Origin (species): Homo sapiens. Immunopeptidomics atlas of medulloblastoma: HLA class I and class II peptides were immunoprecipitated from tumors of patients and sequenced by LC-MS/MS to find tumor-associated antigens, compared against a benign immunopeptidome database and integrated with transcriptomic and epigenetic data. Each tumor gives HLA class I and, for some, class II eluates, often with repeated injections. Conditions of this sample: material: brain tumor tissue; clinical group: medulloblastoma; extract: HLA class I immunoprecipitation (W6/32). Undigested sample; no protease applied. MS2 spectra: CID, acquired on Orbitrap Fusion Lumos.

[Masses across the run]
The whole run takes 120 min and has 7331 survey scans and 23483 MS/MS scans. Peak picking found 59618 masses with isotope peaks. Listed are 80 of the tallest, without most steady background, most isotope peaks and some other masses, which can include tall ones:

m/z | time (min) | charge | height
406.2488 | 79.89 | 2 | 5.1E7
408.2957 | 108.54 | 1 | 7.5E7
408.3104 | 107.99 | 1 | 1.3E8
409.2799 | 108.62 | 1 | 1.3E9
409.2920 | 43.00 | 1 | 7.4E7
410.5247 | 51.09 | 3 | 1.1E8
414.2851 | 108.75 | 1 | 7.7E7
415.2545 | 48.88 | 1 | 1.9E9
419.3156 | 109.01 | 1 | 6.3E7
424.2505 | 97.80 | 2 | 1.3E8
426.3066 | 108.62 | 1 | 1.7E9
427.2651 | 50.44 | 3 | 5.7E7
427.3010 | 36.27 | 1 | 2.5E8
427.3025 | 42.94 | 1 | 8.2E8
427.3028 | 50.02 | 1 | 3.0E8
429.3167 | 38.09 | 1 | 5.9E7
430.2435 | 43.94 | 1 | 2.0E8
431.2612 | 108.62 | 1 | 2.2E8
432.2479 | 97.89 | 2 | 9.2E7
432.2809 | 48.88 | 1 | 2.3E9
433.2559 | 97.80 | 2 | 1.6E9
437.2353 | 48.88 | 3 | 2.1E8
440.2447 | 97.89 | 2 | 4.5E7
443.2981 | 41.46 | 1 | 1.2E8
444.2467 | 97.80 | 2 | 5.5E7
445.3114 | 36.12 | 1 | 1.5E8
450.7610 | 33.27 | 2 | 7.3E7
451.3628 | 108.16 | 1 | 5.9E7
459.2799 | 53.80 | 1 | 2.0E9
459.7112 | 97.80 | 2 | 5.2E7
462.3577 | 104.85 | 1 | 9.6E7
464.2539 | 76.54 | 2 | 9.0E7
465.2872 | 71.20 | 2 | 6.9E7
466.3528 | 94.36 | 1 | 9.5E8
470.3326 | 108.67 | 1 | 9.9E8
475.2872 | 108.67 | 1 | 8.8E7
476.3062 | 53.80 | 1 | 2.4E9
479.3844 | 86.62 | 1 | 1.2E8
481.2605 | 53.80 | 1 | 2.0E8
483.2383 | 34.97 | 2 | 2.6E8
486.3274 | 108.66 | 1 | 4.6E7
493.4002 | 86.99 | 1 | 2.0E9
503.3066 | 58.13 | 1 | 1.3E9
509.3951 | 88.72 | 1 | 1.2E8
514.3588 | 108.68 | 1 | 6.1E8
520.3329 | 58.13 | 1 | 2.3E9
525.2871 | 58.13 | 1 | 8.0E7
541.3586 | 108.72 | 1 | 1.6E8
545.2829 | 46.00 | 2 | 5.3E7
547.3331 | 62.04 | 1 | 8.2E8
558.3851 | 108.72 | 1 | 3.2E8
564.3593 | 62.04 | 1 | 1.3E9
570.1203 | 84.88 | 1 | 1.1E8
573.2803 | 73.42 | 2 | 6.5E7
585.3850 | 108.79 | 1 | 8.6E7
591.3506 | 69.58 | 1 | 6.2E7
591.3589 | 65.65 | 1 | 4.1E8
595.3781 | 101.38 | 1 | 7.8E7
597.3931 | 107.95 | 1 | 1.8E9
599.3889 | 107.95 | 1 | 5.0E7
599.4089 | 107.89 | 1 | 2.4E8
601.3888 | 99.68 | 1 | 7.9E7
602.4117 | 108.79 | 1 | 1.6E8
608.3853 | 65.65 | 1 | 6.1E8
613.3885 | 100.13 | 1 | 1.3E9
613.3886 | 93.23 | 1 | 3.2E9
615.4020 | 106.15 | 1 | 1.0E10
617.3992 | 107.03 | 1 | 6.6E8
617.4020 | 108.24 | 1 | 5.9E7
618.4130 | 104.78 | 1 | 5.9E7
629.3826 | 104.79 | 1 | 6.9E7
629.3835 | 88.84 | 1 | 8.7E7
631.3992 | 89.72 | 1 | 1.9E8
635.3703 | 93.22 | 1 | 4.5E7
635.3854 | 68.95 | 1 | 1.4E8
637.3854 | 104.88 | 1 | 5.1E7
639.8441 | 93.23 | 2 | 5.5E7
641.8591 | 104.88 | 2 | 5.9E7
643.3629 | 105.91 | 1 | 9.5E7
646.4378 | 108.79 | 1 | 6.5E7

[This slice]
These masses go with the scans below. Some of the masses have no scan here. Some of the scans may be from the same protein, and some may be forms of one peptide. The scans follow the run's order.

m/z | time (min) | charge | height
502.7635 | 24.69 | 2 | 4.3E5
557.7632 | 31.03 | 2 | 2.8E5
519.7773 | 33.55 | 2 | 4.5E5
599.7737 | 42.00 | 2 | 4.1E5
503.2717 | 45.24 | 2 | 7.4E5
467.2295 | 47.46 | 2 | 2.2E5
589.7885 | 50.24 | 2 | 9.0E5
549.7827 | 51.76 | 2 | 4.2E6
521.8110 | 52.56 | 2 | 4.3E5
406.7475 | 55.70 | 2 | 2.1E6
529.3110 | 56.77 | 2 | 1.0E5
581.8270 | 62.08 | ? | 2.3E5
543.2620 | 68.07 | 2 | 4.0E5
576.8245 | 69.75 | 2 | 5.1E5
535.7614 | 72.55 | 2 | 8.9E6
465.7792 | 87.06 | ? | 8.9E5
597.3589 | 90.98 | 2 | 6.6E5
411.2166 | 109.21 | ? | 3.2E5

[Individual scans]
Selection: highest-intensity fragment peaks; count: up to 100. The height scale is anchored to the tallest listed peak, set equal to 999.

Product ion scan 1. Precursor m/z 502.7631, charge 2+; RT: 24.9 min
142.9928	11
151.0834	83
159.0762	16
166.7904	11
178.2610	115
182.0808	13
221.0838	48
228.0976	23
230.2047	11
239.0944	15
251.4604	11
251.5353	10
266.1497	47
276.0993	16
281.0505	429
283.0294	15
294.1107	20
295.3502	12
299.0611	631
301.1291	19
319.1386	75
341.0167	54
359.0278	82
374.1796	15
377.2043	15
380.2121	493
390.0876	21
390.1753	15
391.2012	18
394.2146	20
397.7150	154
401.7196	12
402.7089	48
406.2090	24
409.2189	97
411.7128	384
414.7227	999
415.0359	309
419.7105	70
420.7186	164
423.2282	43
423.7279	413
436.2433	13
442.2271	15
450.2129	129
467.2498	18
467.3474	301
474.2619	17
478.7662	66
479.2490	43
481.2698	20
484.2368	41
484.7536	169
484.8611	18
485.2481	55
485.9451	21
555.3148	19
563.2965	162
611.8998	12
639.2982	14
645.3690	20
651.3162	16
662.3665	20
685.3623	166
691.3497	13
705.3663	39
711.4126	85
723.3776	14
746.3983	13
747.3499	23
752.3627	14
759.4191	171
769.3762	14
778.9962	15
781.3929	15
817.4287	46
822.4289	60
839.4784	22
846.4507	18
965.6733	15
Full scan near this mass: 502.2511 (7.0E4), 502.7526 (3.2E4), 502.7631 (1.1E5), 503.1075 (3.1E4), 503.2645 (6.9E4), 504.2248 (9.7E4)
Matched peaks:
294.1107: y2
450.2129: y3
563.2965: y4
662.3665: y5
759.4191: y6
380.2121: y6++
846.4507: y7
423.7279: y7++
467.2498: y8++
159.0762: b2
442.2271: b5
555.3148: b6
711.4126: b7
839.4784: b8
276.0993: y2-H2O
414.7227: y7-H2O++
228.0976: b3-H2O
Sequence: ASSPVLRQM(ox), 99%

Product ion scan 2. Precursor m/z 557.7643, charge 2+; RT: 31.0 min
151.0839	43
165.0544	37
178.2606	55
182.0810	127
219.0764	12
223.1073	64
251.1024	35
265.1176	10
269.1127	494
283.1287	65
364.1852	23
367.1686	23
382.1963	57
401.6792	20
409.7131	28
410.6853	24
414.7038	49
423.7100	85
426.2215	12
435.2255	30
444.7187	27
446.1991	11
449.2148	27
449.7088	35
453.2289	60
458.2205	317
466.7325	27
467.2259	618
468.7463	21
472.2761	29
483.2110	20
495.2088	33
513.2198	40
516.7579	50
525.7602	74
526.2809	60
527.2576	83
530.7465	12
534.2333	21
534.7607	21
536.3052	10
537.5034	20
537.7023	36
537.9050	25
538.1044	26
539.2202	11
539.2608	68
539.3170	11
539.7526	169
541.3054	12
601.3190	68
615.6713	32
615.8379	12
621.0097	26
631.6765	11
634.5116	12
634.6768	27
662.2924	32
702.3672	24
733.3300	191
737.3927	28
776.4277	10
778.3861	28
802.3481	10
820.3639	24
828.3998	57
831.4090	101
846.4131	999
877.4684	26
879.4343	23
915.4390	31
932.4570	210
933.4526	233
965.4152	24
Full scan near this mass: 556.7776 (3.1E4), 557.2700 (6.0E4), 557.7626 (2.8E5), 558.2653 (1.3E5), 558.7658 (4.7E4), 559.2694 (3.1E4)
Matched peaks:
182.0810: y1
269.1127: y2
382.1963: y3
453.2289: y4
737.3927: y6
534.2333: b4
662.2924: b5
733.3300: b6
367.1686: b6++
846.4131: b7
423.7100: b7++
933.4526: b8
467.2259: b8++
251.1024: y2-H2O
364.1852: y3-H2O
435.2255: y4-H2O
828.3998: b7-H2O
414.7038: b7-H2O++
915.4390: b8-H2O
458.2205: b8-H2O++
525.7602: prec-CH4SO++
Sequence: M(ox)TERQALSY, 99%
Apparently also in the isolation window: KTLEETETY, charge 2, m/z 557.27; its peaks: y2 283.1287, b4 472.2761, y4 513.2198, b5 601.3190, b6 702.3672, b7 831.4090, b8 932.4570

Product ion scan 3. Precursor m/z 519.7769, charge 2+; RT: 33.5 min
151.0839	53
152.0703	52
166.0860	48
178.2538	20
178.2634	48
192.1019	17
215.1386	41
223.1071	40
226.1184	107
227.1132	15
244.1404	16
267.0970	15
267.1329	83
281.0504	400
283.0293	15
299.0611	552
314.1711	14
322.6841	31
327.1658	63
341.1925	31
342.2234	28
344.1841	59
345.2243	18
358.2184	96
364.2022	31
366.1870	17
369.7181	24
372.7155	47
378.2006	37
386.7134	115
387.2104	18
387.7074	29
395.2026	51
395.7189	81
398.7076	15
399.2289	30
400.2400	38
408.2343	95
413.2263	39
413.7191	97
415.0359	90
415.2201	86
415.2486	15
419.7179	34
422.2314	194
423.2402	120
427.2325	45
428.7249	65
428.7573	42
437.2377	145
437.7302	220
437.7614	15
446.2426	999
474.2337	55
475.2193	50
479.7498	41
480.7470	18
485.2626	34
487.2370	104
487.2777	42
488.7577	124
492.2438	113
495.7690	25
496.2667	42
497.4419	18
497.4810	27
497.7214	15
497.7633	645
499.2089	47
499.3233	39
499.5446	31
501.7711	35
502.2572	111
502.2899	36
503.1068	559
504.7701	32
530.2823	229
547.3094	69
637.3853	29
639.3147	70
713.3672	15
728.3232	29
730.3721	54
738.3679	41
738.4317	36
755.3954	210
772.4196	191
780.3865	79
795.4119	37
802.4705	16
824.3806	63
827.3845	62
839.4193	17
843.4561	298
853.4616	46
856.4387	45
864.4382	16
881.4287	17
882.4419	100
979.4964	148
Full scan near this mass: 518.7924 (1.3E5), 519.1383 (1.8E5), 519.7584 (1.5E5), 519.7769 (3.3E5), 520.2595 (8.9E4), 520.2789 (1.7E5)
Matched peaks:
166.0860: y1
267.1329: y2
492.2438: y4
639.3147: y5
795.4119: y6
882.4419: y7
244.1404: b2
400.2400: b3
547.3094: b4
322.6841: b5++
772.4196: b6
386.7134: b6++
437.2377: b7++
474.2337: y4-H2O
475.2193: y4-NH3
864.4382: y7-H2O
227.1132: b2-NH3
530.2823: b4-NH3
314.1711: b5-NH3++
755.3954: b6-NH3
378.2006: b6-NH3++
856.4387: b7-NH3
428.7249: b7-NH3++
327.1658: int(PQT)
Sequence: RSRFPQTF, 99%

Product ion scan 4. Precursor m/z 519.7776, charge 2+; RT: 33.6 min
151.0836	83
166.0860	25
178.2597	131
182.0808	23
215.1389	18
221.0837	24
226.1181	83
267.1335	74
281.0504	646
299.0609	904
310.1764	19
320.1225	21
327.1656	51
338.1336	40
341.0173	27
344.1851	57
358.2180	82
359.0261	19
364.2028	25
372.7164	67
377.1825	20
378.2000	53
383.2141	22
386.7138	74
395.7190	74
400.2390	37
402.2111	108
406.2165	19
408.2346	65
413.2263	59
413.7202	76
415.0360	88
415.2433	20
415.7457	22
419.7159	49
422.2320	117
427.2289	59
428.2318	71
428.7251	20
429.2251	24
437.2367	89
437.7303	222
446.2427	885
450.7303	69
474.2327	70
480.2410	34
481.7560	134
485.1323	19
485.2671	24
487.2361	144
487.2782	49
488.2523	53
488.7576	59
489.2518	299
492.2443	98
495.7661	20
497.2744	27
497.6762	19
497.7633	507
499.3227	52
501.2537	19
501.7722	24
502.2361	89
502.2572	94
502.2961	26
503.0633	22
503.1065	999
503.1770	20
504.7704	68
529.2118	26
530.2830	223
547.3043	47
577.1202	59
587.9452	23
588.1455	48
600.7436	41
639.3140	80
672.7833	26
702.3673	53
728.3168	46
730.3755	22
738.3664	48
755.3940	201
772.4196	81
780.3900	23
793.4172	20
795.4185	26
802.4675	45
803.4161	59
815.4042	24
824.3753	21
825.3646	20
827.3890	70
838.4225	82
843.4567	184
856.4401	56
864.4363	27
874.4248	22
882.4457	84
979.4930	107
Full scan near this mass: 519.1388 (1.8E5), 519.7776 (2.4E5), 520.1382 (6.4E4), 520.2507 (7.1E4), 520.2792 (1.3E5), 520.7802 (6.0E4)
The same precursor as scan 3 and at about the same time. The peaks in common include that scan's b6++, b7++, y1, y2, y4, y5, y6 and y7.
Matched peaks:
166.0860: y1
267.1335: y2
492.2443: y4
639.3140: y5
795.4185: y6
882.4457: y7
400.2390: b3
547.3043: b4
772.4196: b6
386.7138: b6++
437.2367: b7++
377.1825: y3-H2O
474.2327: y4-H2O
864.4363: y7-H2O
383.2141: b3-NH3
530.2830: b4-NH3
755.3940: b6-NH3
378.2000: b6-NH3++
856.4401: b7-NH3
428.2318: b7-H2O++
428.7251: b7-NH3++
Sequence: RSRFPQTF, 99%

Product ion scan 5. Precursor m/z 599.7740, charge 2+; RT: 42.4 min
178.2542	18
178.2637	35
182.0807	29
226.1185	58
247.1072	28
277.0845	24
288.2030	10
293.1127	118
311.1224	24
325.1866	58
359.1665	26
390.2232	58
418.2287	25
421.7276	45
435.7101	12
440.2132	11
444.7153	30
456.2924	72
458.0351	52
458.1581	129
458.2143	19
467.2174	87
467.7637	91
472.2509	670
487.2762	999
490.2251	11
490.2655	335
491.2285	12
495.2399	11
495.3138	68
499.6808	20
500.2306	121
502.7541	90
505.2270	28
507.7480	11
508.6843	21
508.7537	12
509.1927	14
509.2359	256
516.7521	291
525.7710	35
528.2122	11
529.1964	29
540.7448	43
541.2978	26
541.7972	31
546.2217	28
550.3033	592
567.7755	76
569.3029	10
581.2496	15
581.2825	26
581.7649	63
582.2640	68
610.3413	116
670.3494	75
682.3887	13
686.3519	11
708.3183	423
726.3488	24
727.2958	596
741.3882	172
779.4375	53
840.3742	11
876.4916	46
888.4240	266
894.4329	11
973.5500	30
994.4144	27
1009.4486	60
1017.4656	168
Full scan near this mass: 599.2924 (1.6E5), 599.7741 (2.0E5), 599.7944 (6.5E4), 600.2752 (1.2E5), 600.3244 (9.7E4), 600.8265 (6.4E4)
Matched peaks:
182.0807: y1
311.1224: y2
458.1581: y3
529.1964: y4
727.2958: y6
840.3742: y7
359.1665: b3
472.2509: b4
569.3029: b5
670.3494: b6
741.3882: b7
888.4240: b8
444.7153: b8++
1017.4656: b9
509.2359: b9++
293.1127: y2-H2O
435.7101: b8-H2O++
500.2306: b9-H2O++
567.7755: prec-CH4SO++
546.2217: int(PTAM(ox)E)
Sequence: RSDLPTAM(ox)EY, 99%

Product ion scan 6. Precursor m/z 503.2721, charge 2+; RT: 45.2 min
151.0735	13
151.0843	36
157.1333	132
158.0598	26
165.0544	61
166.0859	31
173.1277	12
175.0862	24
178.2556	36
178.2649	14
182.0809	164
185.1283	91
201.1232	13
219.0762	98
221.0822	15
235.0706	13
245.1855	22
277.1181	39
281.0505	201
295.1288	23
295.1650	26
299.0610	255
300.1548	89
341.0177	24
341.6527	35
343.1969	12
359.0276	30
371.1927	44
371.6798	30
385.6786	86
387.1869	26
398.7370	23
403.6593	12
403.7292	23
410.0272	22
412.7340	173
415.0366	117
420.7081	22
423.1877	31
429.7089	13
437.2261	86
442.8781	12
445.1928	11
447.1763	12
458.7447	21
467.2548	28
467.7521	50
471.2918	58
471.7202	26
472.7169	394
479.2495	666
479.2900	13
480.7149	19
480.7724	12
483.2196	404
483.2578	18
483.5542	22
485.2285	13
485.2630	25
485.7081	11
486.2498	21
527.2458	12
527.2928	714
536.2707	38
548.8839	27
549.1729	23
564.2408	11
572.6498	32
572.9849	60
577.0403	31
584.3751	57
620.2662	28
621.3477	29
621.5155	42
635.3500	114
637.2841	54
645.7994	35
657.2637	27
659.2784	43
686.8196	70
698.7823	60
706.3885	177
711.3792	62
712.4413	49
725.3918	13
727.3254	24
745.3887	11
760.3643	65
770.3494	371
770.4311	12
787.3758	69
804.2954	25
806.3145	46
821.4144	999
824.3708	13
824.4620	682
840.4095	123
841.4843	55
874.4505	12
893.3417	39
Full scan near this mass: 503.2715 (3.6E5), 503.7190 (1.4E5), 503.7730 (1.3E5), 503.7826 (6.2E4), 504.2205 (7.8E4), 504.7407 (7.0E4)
Matched peaks:
182.0809: y1
295.1650: y2
479.2495: y4
635.3500: y5
706.3885: y6
821.4144: y7
467.7521: y8++
185.1283: b2
300.1548: b3
371.1927: b4
527.2928: b5
711.3792: b7
824.4620: b8
412.7340: b8++
458.7447: y8-H2O++
403.7292: b8-H2O++
157.1333: a2
343.1969: a4
173.1277: int(SL-CO)
201.1232: int(SL)
Sequence: ALDARPSLY, 99%

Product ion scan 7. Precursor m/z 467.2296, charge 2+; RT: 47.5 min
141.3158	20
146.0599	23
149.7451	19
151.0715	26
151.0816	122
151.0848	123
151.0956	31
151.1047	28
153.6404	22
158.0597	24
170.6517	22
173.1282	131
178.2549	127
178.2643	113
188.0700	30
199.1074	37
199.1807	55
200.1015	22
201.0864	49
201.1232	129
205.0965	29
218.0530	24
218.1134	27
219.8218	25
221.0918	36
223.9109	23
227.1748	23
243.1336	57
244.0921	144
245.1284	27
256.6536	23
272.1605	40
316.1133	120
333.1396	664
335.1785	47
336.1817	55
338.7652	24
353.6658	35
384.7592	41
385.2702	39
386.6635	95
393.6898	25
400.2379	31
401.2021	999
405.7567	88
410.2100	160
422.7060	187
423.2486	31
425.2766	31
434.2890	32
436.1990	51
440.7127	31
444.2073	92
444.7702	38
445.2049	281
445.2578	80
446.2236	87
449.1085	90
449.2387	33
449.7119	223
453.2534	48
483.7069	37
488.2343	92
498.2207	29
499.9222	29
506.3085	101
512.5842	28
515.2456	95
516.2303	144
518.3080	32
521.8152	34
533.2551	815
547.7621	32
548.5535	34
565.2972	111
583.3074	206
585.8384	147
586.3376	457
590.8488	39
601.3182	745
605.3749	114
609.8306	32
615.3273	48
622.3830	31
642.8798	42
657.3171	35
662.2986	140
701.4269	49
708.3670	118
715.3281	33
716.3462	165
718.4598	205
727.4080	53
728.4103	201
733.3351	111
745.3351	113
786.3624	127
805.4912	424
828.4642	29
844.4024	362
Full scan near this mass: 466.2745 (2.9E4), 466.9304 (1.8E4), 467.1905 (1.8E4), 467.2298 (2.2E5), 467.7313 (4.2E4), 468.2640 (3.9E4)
Matched peaks:
218.1134: y2
333.1396: y3
446.2236: y4
533.2551: y5
662.2986: y6
733.3351: y7
201.1232: b2
272.1605: b3
401.2021: b4
488.2343: b5
601.3182: b6
716.3462: b7
844.4024: b8
200.1015: y2-H2O
201.0864: y2-NH3
316.1133: y3-NH3
515.2456: y5-H2O
516.2303: y5-NH3
715.3281: y7-H2O
583.3074: b6-H2O
173.1282: a2
244.0921: int(DQ)
444.2073: int(SLDQ)
Sequence: SLAESLDQA, 99%

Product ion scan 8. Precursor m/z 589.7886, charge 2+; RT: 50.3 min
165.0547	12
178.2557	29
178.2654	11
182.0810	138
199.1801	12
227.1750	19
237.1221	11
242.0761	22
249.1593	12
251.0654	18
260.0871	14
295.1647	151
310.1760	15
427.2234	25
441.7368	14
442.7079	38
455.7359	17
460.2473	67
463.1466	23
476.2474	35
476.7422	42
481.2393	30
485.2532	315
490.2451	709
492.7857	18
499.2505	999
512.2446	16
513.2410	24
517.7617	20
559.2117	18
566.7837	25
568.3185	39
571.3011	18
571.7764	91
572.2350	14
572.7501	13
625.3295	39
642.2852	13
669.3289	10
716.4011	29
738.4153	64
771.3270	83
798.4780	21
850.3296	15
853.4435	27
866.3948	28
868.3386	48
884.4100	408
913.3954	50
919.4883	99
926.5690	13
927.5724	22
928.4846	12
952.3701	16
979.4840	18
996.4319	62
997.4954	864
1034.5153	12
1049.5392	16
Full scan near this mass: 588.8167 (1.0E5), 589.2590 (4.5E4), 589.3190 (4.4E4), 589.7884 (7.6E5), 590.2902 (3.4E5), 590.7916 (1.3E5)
Matched peaks:
182.0810: y1
295.1647: y2
919.4883: y7
460.2473: y7++
1034.5153: y8
517.7617: y8++
260.0871: b3
513.2410: b5
642.2852: b6
771.3270: b7
884.4100: b8
442.7079: b8++
997.4954: b9
499.2505: b9++
242.0761: b3-H2O
866.3948: b8-H2O
979.4840: b9-H2O
490.2451: b9-H2O++
199.1801: int(LL-CO)
227.1750: int(LL)
512.2446: int(PREE)
625.3295: int(PREEL)
738.4153: int(PREELL)
Sequence: GSDPREELLY, 99%

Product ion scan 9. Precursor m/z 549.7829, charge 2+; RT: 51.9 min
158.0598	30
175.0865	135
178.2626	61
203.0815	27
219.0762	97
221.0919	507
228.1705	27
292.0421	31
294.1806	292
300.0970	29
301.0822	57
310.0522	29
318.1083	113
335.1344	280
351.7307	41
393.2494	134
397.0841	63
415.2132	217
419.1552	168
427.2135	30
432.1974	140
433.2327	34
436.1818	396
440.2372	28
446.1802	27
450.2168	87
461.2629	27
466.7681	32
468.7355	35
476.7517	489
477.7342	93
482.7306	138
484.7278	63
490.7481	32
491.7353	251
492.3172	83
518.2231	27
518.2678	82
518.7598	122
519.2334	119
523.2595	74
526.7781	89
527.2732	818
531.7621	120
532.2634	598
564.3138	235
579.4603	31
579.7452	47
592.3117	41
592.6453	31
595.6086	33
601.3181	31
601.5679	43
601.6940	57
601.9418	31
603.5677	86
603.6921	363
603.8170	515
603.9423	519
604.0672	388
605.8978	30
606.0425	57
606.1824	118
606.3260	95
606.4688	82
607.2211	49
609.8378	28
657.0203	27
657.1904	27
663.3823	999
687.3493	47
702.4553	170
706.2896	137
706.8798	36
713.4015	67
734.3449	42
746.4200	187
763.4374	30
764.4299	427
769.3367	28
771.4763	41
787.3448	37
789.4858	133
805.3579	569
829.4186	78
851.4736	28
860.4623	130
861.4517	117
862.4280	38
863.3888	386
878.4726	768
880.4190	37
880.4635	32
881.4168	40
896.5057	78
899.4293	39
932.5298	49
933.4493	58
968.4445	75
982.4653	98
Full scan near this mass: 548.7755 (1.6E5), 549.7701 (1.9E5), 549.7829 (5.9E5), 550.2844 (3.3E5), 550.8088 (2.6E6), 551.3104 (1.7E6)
Matched peaks: no assignments
Sequence: unassigned

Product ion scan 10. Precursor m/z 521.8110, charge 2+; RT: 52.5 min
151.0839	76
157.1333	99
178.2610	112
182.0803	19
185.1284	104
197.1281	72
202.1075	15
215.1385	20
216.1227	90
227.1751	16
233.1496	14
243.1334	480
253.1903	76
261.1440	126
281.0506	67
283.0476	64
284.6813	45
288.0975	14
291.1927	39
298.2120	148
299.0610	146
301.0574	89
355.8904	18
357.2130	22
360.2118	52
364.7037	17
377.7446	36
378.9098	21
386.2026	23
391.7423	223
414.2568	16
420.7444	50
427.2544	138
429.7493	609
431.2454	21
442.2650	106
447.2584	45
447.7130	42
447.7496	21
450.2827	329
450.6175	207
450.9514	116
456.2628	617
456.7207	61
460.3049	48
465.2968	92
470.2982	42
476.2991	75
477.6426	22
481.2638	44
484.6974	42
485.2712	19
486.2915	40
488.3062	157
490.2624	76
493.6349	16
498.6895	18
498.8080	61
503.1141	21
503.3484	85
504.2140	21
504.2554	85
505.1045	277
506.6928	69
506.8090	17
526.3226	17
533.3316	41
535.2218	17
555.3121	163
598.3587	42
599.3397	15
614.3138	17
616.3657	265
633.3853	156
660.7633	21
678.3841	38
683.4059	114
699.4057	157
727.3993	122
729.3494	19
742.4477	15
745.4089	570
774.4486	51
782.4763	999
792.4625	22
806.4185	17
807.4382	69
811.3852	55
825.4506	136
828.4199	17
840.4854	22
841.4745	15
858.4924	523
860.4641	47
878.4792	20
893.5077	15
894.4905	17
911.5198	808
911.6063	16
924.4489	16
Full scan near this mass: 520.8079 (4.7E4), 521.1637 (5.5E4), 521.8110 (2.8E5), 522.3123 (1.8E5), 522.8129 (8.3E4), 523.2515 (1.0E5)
Matched peaks:
261.1440: y2
360.2118: y3
488.3062: y4
616.3657: y5
745.4089: y6
858.4924: y7
429.7493: y7++
486.2915: y8++
185.1284: b2
298.2120: b3
427.2544: b4
555.3121: b5
683.4059: b6
782.4763: b7
391.7423: b7++
911.5198: b8
456.2628: b8++
243.1334: y2-H2O
470.2982: y4-H2O
598.3587: y5-H2O
599.3397: y5-NH3
727.3993: y6-H2O
840.4854: y7-H2O
420.7444: y7-H2O++
893.5077: b8-H2O
894.4905: b8-NH3
447.2584: b8-H2O++
447.7496: b8-NH3++
157.1333: a2
227.1751: int(LI)
357.2130: int(KVE)
386.2026: int(EQK)
485.2712: int(EQKV)
Sequence: ALIEQKVEL, 99%

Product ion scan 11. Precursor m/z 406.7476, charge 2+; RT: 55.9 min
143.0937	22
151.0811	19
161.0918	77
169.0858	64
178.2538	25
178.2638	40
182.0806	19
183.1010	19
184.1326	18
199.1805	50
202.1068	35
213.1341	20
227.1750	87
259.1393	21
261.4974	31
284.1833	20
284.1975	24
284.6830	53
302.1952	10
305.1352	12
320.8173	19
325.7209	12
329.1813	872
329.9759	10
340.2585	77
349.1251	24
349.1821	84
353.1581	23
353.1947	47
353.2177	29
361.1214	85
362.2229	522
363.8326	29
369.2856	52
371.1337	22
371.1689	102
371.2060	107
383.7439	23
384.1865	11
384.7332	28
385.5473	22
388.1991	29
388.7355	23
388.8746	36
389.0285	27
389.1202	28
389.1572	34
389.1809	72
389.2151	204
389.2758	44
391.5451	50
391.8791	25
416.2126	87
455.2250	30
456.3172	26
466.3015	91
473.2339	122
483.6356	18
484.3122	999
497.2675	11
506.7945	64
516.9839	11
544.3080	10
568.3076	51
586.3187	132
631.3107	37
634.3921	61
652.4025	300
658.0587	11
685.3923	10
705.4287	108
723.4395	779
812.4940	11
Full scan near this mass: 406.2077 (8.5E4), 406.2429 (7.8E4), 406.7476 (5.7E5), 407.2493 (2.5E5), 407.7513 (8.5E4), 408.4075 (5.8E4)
Matched peaks:
161.0918: y2
329.1813: y4
416.2126: y5
473.2339: y6
586.3187: y7
227.1750: b2
340.2585: b3
484.3122: b5
652.4025: b7
723.4395: b8
455.2250: y6-H2O
568.3076: y7-H2O
466.3015: b5-H2O
634.3921: b7-H2O
705.4287: b8-H2O
199.1805: a2
456.3172: a5
284.1975: int(LLG)
Sequence: LLLGSPAAA, 99%

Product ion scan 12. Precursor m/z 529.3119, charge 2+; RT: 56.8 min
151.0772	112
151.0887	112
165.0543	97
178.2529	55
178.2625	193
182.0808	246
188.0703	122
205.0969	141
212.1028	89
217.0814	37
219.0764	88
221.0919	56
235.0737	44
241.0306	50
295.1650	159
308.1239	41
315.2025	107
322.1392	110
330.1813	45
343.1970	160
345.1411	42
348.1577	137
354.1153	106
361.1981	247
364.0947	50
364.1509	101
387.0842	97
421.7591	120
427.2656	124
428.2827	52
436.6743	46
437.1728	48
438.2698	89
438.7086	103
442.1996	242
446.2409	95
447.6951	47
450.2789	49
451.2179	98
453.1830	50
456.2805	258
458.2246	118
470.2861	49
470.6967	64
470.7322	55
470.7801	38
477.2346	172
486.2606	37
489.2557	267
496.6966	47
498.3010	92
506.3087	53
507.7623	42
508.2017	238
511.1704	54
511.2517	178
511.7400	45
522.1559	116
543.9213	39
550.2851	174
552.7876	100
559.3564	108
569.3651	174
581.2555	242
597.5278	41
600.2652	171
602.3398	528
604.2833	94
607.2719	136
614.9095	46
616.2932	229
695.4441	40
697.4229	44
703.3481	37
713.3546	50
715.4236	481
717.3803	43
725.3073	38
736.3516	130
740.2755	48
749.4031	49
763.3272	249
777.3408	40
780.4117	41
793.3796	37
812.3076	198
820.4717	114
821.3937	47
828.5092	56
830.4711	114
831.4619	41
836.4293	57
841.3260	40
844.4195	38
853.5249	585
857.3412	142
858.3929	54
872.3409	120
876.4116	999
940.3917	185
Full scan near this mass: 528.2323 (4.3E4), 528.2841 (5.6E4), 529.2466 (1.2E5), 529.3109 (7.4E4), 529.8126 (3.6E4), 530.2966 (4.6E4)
Matched peaks:
205.0969: y1
361.1981: y2
489.2557: y3
602.3398: y4
715.4236: y5
828.5092: y6
450.2789: y7++
343.1970: b4
456.2805: b5
569.3651: b6
697.4229: b7
853.5249: b8
427.2656: b8++
212.1028: b3-H2O
438.2698: b5-H2O
315.2025: a4
428.2827: a5
Sequence: ASAIIIQRW, 99%
Apparently also in the isolation window: FTDIDGQVY, charge 2, m/z 529.25; its peaks: y1 182.0808, b3 364.1509, b4 477.2346, y5 581.2555, b7 777.3408, b8 876.4116

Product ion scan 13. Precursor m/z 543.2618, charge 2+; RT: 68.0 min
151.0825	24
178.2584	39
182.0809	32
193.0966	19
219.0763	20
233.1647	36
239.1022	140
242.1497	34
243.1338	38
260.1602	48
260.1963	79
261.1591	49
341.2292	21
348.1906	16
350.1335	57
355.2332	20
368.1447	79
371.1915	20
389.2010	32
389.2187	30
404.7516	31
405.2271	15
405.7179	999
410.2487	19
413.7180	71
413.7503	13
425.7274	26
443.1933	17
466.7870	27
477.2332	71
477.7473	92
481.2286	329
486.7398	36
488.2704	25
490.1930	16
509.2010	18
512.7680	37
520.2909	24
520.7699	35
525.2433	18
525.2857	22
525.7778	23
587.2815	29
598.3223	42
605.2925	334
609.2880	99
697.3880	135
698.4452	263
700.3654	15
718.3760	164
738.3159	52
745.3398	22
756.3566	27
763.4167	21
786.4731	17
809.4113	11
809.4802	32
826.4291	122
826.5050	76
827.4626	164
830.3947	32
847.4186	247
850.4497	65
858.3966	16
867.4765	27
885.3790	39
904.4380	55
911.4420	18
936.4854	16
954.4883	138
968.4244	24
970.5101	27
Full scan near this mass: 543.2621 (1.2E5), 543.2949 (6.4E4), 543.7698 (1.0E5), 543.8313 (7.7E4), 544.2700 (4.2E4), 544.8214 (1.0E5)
Matched peaks:
182.0809: y1
239.1022: y2
368.1447: y3
481.2286: y4
609.2880: y5
756.3566: y6
477.2332: b4
605.2925: b5
718.3760: b6
847.4186: b7
904.4380: b8
350.1335: y3-H2O
587.2815: b5-H2O
700.3654: b6-H2O
830.3947: b7-NH3
371.1915: int(QLE)
Sequence: LSEFQLEGY, 99%
Apparently also in the isolation window: FLQPELVKL, charge 2, m/z 543.83; its peaks: y2 260.1963, b2 261.1591, b3 389.2187, y6 698.4452, y7 826.5050, b7 827.4626

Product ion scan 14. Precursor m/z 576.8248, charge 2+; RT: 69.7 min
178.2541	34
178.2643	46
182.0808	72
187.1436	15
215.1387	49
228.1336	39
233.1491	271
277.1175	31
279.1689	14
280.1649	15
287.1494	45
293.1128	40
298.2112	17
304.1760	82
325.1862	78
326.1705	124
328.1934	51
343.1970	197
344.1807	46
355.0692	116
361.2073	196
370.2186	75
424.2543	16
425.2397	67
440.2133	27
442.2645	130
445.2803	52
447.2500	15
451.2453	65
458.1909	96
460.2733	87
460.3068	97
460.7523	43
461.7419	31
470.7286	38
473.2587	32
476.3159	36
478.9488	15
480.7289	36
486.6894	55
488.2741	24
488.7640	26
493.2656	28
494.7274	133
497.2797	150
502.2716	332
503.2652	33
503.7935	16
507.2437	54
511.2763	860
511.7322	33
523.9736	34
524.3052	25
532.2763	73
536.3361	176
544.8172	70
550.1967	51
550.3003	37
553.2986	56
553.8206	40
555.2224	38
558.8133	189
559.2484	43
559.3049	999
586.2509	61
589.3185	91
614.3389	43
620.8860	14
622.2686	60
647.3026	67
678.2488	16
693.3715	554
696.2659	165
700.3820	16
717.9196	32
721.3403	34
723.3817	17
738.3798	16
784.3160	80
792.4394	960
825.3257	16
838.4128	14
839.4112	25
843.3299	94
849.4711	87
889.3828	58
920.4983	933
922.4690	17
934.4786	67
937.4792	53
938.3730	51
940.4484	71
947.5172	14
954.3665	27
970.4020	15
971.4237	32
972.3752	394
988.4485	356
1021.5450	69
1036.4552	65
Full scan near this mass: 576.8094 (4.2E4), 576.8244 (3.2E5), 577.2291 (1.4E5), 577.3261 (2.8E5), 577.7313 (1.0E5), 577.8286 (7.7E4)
Matched peaks:
233.1491: y2
361.2073: y3
460.2733: y4
589.3185: y5
849.4711: y7
304.1760: b2
451.2453: b3
693.3715: b5
792.4394: b6
920.4983: b7
460.7523: b7++
1021.5450: b8
511.2763: b8++
215.1387: y2-H2O
343.1970: y3-H2O
344.1807: y3-NH3
442.2645: y4-H2O
287.1494: b2-NH3
502.2716: b8-H2O++
228.1336: int(VQ)
Sequence: FRFIEVQTL, 99%
Apparently also in the isolation window: M(ox)TDGFQFEY, charge 2, m/z 577.23; its peaks: y1 182.0808, y3 458.1909, y4 586.2509, b6 696.2659, b7 843.3299, b8 972.3752

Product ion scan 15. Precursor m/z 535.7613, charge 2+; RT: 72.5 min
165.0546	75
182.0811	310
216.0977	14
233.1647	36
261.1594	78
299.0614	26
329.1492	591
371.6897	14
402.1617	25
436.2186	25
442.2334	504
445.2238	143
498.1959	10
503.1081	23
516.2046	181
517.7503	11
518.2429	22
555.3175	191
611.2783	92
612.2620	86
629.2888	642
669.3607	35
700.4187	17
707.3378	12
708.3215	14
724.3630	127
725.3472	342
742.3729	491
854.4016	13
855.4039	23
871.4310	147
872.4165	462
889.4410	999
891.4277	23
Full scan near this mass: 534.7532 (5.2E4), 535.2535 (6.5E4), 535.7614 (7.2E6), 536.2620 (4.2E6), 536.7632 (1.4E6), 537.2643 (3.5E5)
Matched peaks:
182.0811: y1
329.1492: y2
442.2334: y3
555.3175: y4
669.3607: y5
216.0977: b2
402.1617: b4
516.2046: b5
629.2888: b6
742.3729: b7
889.4410: b8
498.1959: b5-H2O
611.2783: b6-H2O
612.2620: b6-NH3
724.3630: b7-H2O
725.3472: b7-NH3
871.4310: b8-H2O
872.4165: b8-NH3
233.1647: int(LF-CO)
261.1594: int(LF)
Sequence: NTDANILFY, 99%

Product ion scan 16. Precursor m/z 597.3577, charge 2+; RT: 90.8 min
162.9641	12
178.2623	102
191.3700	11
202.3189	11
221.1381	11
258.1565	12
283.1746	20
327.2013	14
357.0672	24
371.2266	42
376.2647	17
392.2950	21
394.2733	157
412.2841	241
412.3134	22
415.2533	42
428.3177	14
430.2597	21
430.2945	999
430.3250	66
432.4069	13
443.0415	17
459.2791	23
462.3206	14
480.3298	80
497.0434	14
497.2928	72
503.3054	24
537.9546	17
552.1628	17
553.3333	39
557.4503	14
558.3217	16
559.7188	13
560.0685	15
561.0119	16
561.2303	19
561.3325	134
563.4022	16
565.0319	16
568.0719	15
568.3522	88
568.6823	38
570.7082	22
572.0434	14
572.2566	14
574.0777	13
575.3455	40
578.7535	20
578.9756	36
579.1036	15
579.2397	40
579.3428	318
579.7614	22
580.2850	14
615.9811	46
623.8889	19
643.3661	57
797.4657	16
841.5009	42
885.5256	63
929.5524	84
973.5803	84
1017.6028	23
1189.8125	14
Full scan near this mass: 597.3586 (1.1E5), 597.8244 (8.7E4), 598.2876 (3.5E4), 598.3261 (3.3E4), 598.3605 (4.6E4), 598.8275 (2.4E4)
Matched peaks: no assignments
Sequence: unknown

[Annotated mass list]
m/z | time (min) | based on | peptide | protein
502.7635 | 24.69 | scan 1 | ASSPVLRQM(ox) | NCOA1
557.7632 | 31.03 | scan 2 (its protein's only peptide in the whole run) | M(ox)TERQALSY | SIK3 (rests on one peptide)
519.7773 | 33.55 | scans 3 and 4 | RSRFPQTF | MAGED1
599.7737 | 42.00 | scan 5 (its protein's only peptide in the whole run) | RSDLPTAM(ox)EY | ITGA11 (rests on one peptide)
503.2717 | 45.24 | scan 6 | ALDARPSLY | CDH5
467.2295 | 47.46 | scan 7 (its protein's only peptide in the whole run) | SLAESLDQA | DIS3 (rests on one peptide)
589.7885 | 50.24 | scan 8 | GSDPREELLY | CDH5
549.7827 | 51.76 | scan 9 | unknown | -
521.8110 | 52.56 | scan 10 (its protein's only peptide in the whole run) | ALIEQKVEL | RILPL1 (rests on one peptide)
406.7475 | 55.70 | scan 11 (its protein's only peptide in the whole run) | LLLGSPAAA | SEZ6L (rests on one peptide)
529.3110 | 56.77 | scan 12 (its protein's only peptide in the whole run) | ASAIIIQRW | ASPM (rests on one peptide)
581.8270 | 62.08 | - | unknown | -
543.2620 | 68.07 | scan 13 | LSEFQLEGY | CASKIN2
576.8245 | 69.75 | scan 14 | FRFIEVQTL | LARS1
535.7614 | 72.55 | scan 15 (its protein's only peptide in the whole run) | NTDANILFY | GLT8D2 (rests on one peptide)
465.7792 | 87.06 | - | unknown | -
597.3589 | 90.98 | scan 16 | unknown | -
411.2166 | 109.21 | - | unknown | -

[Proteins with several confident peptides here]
- Scans 6 and 8: 2 peptides of Cadherin-5 (CDH5, P33151). These scans cover residues 677-685 and 775-784 of its 784 residues.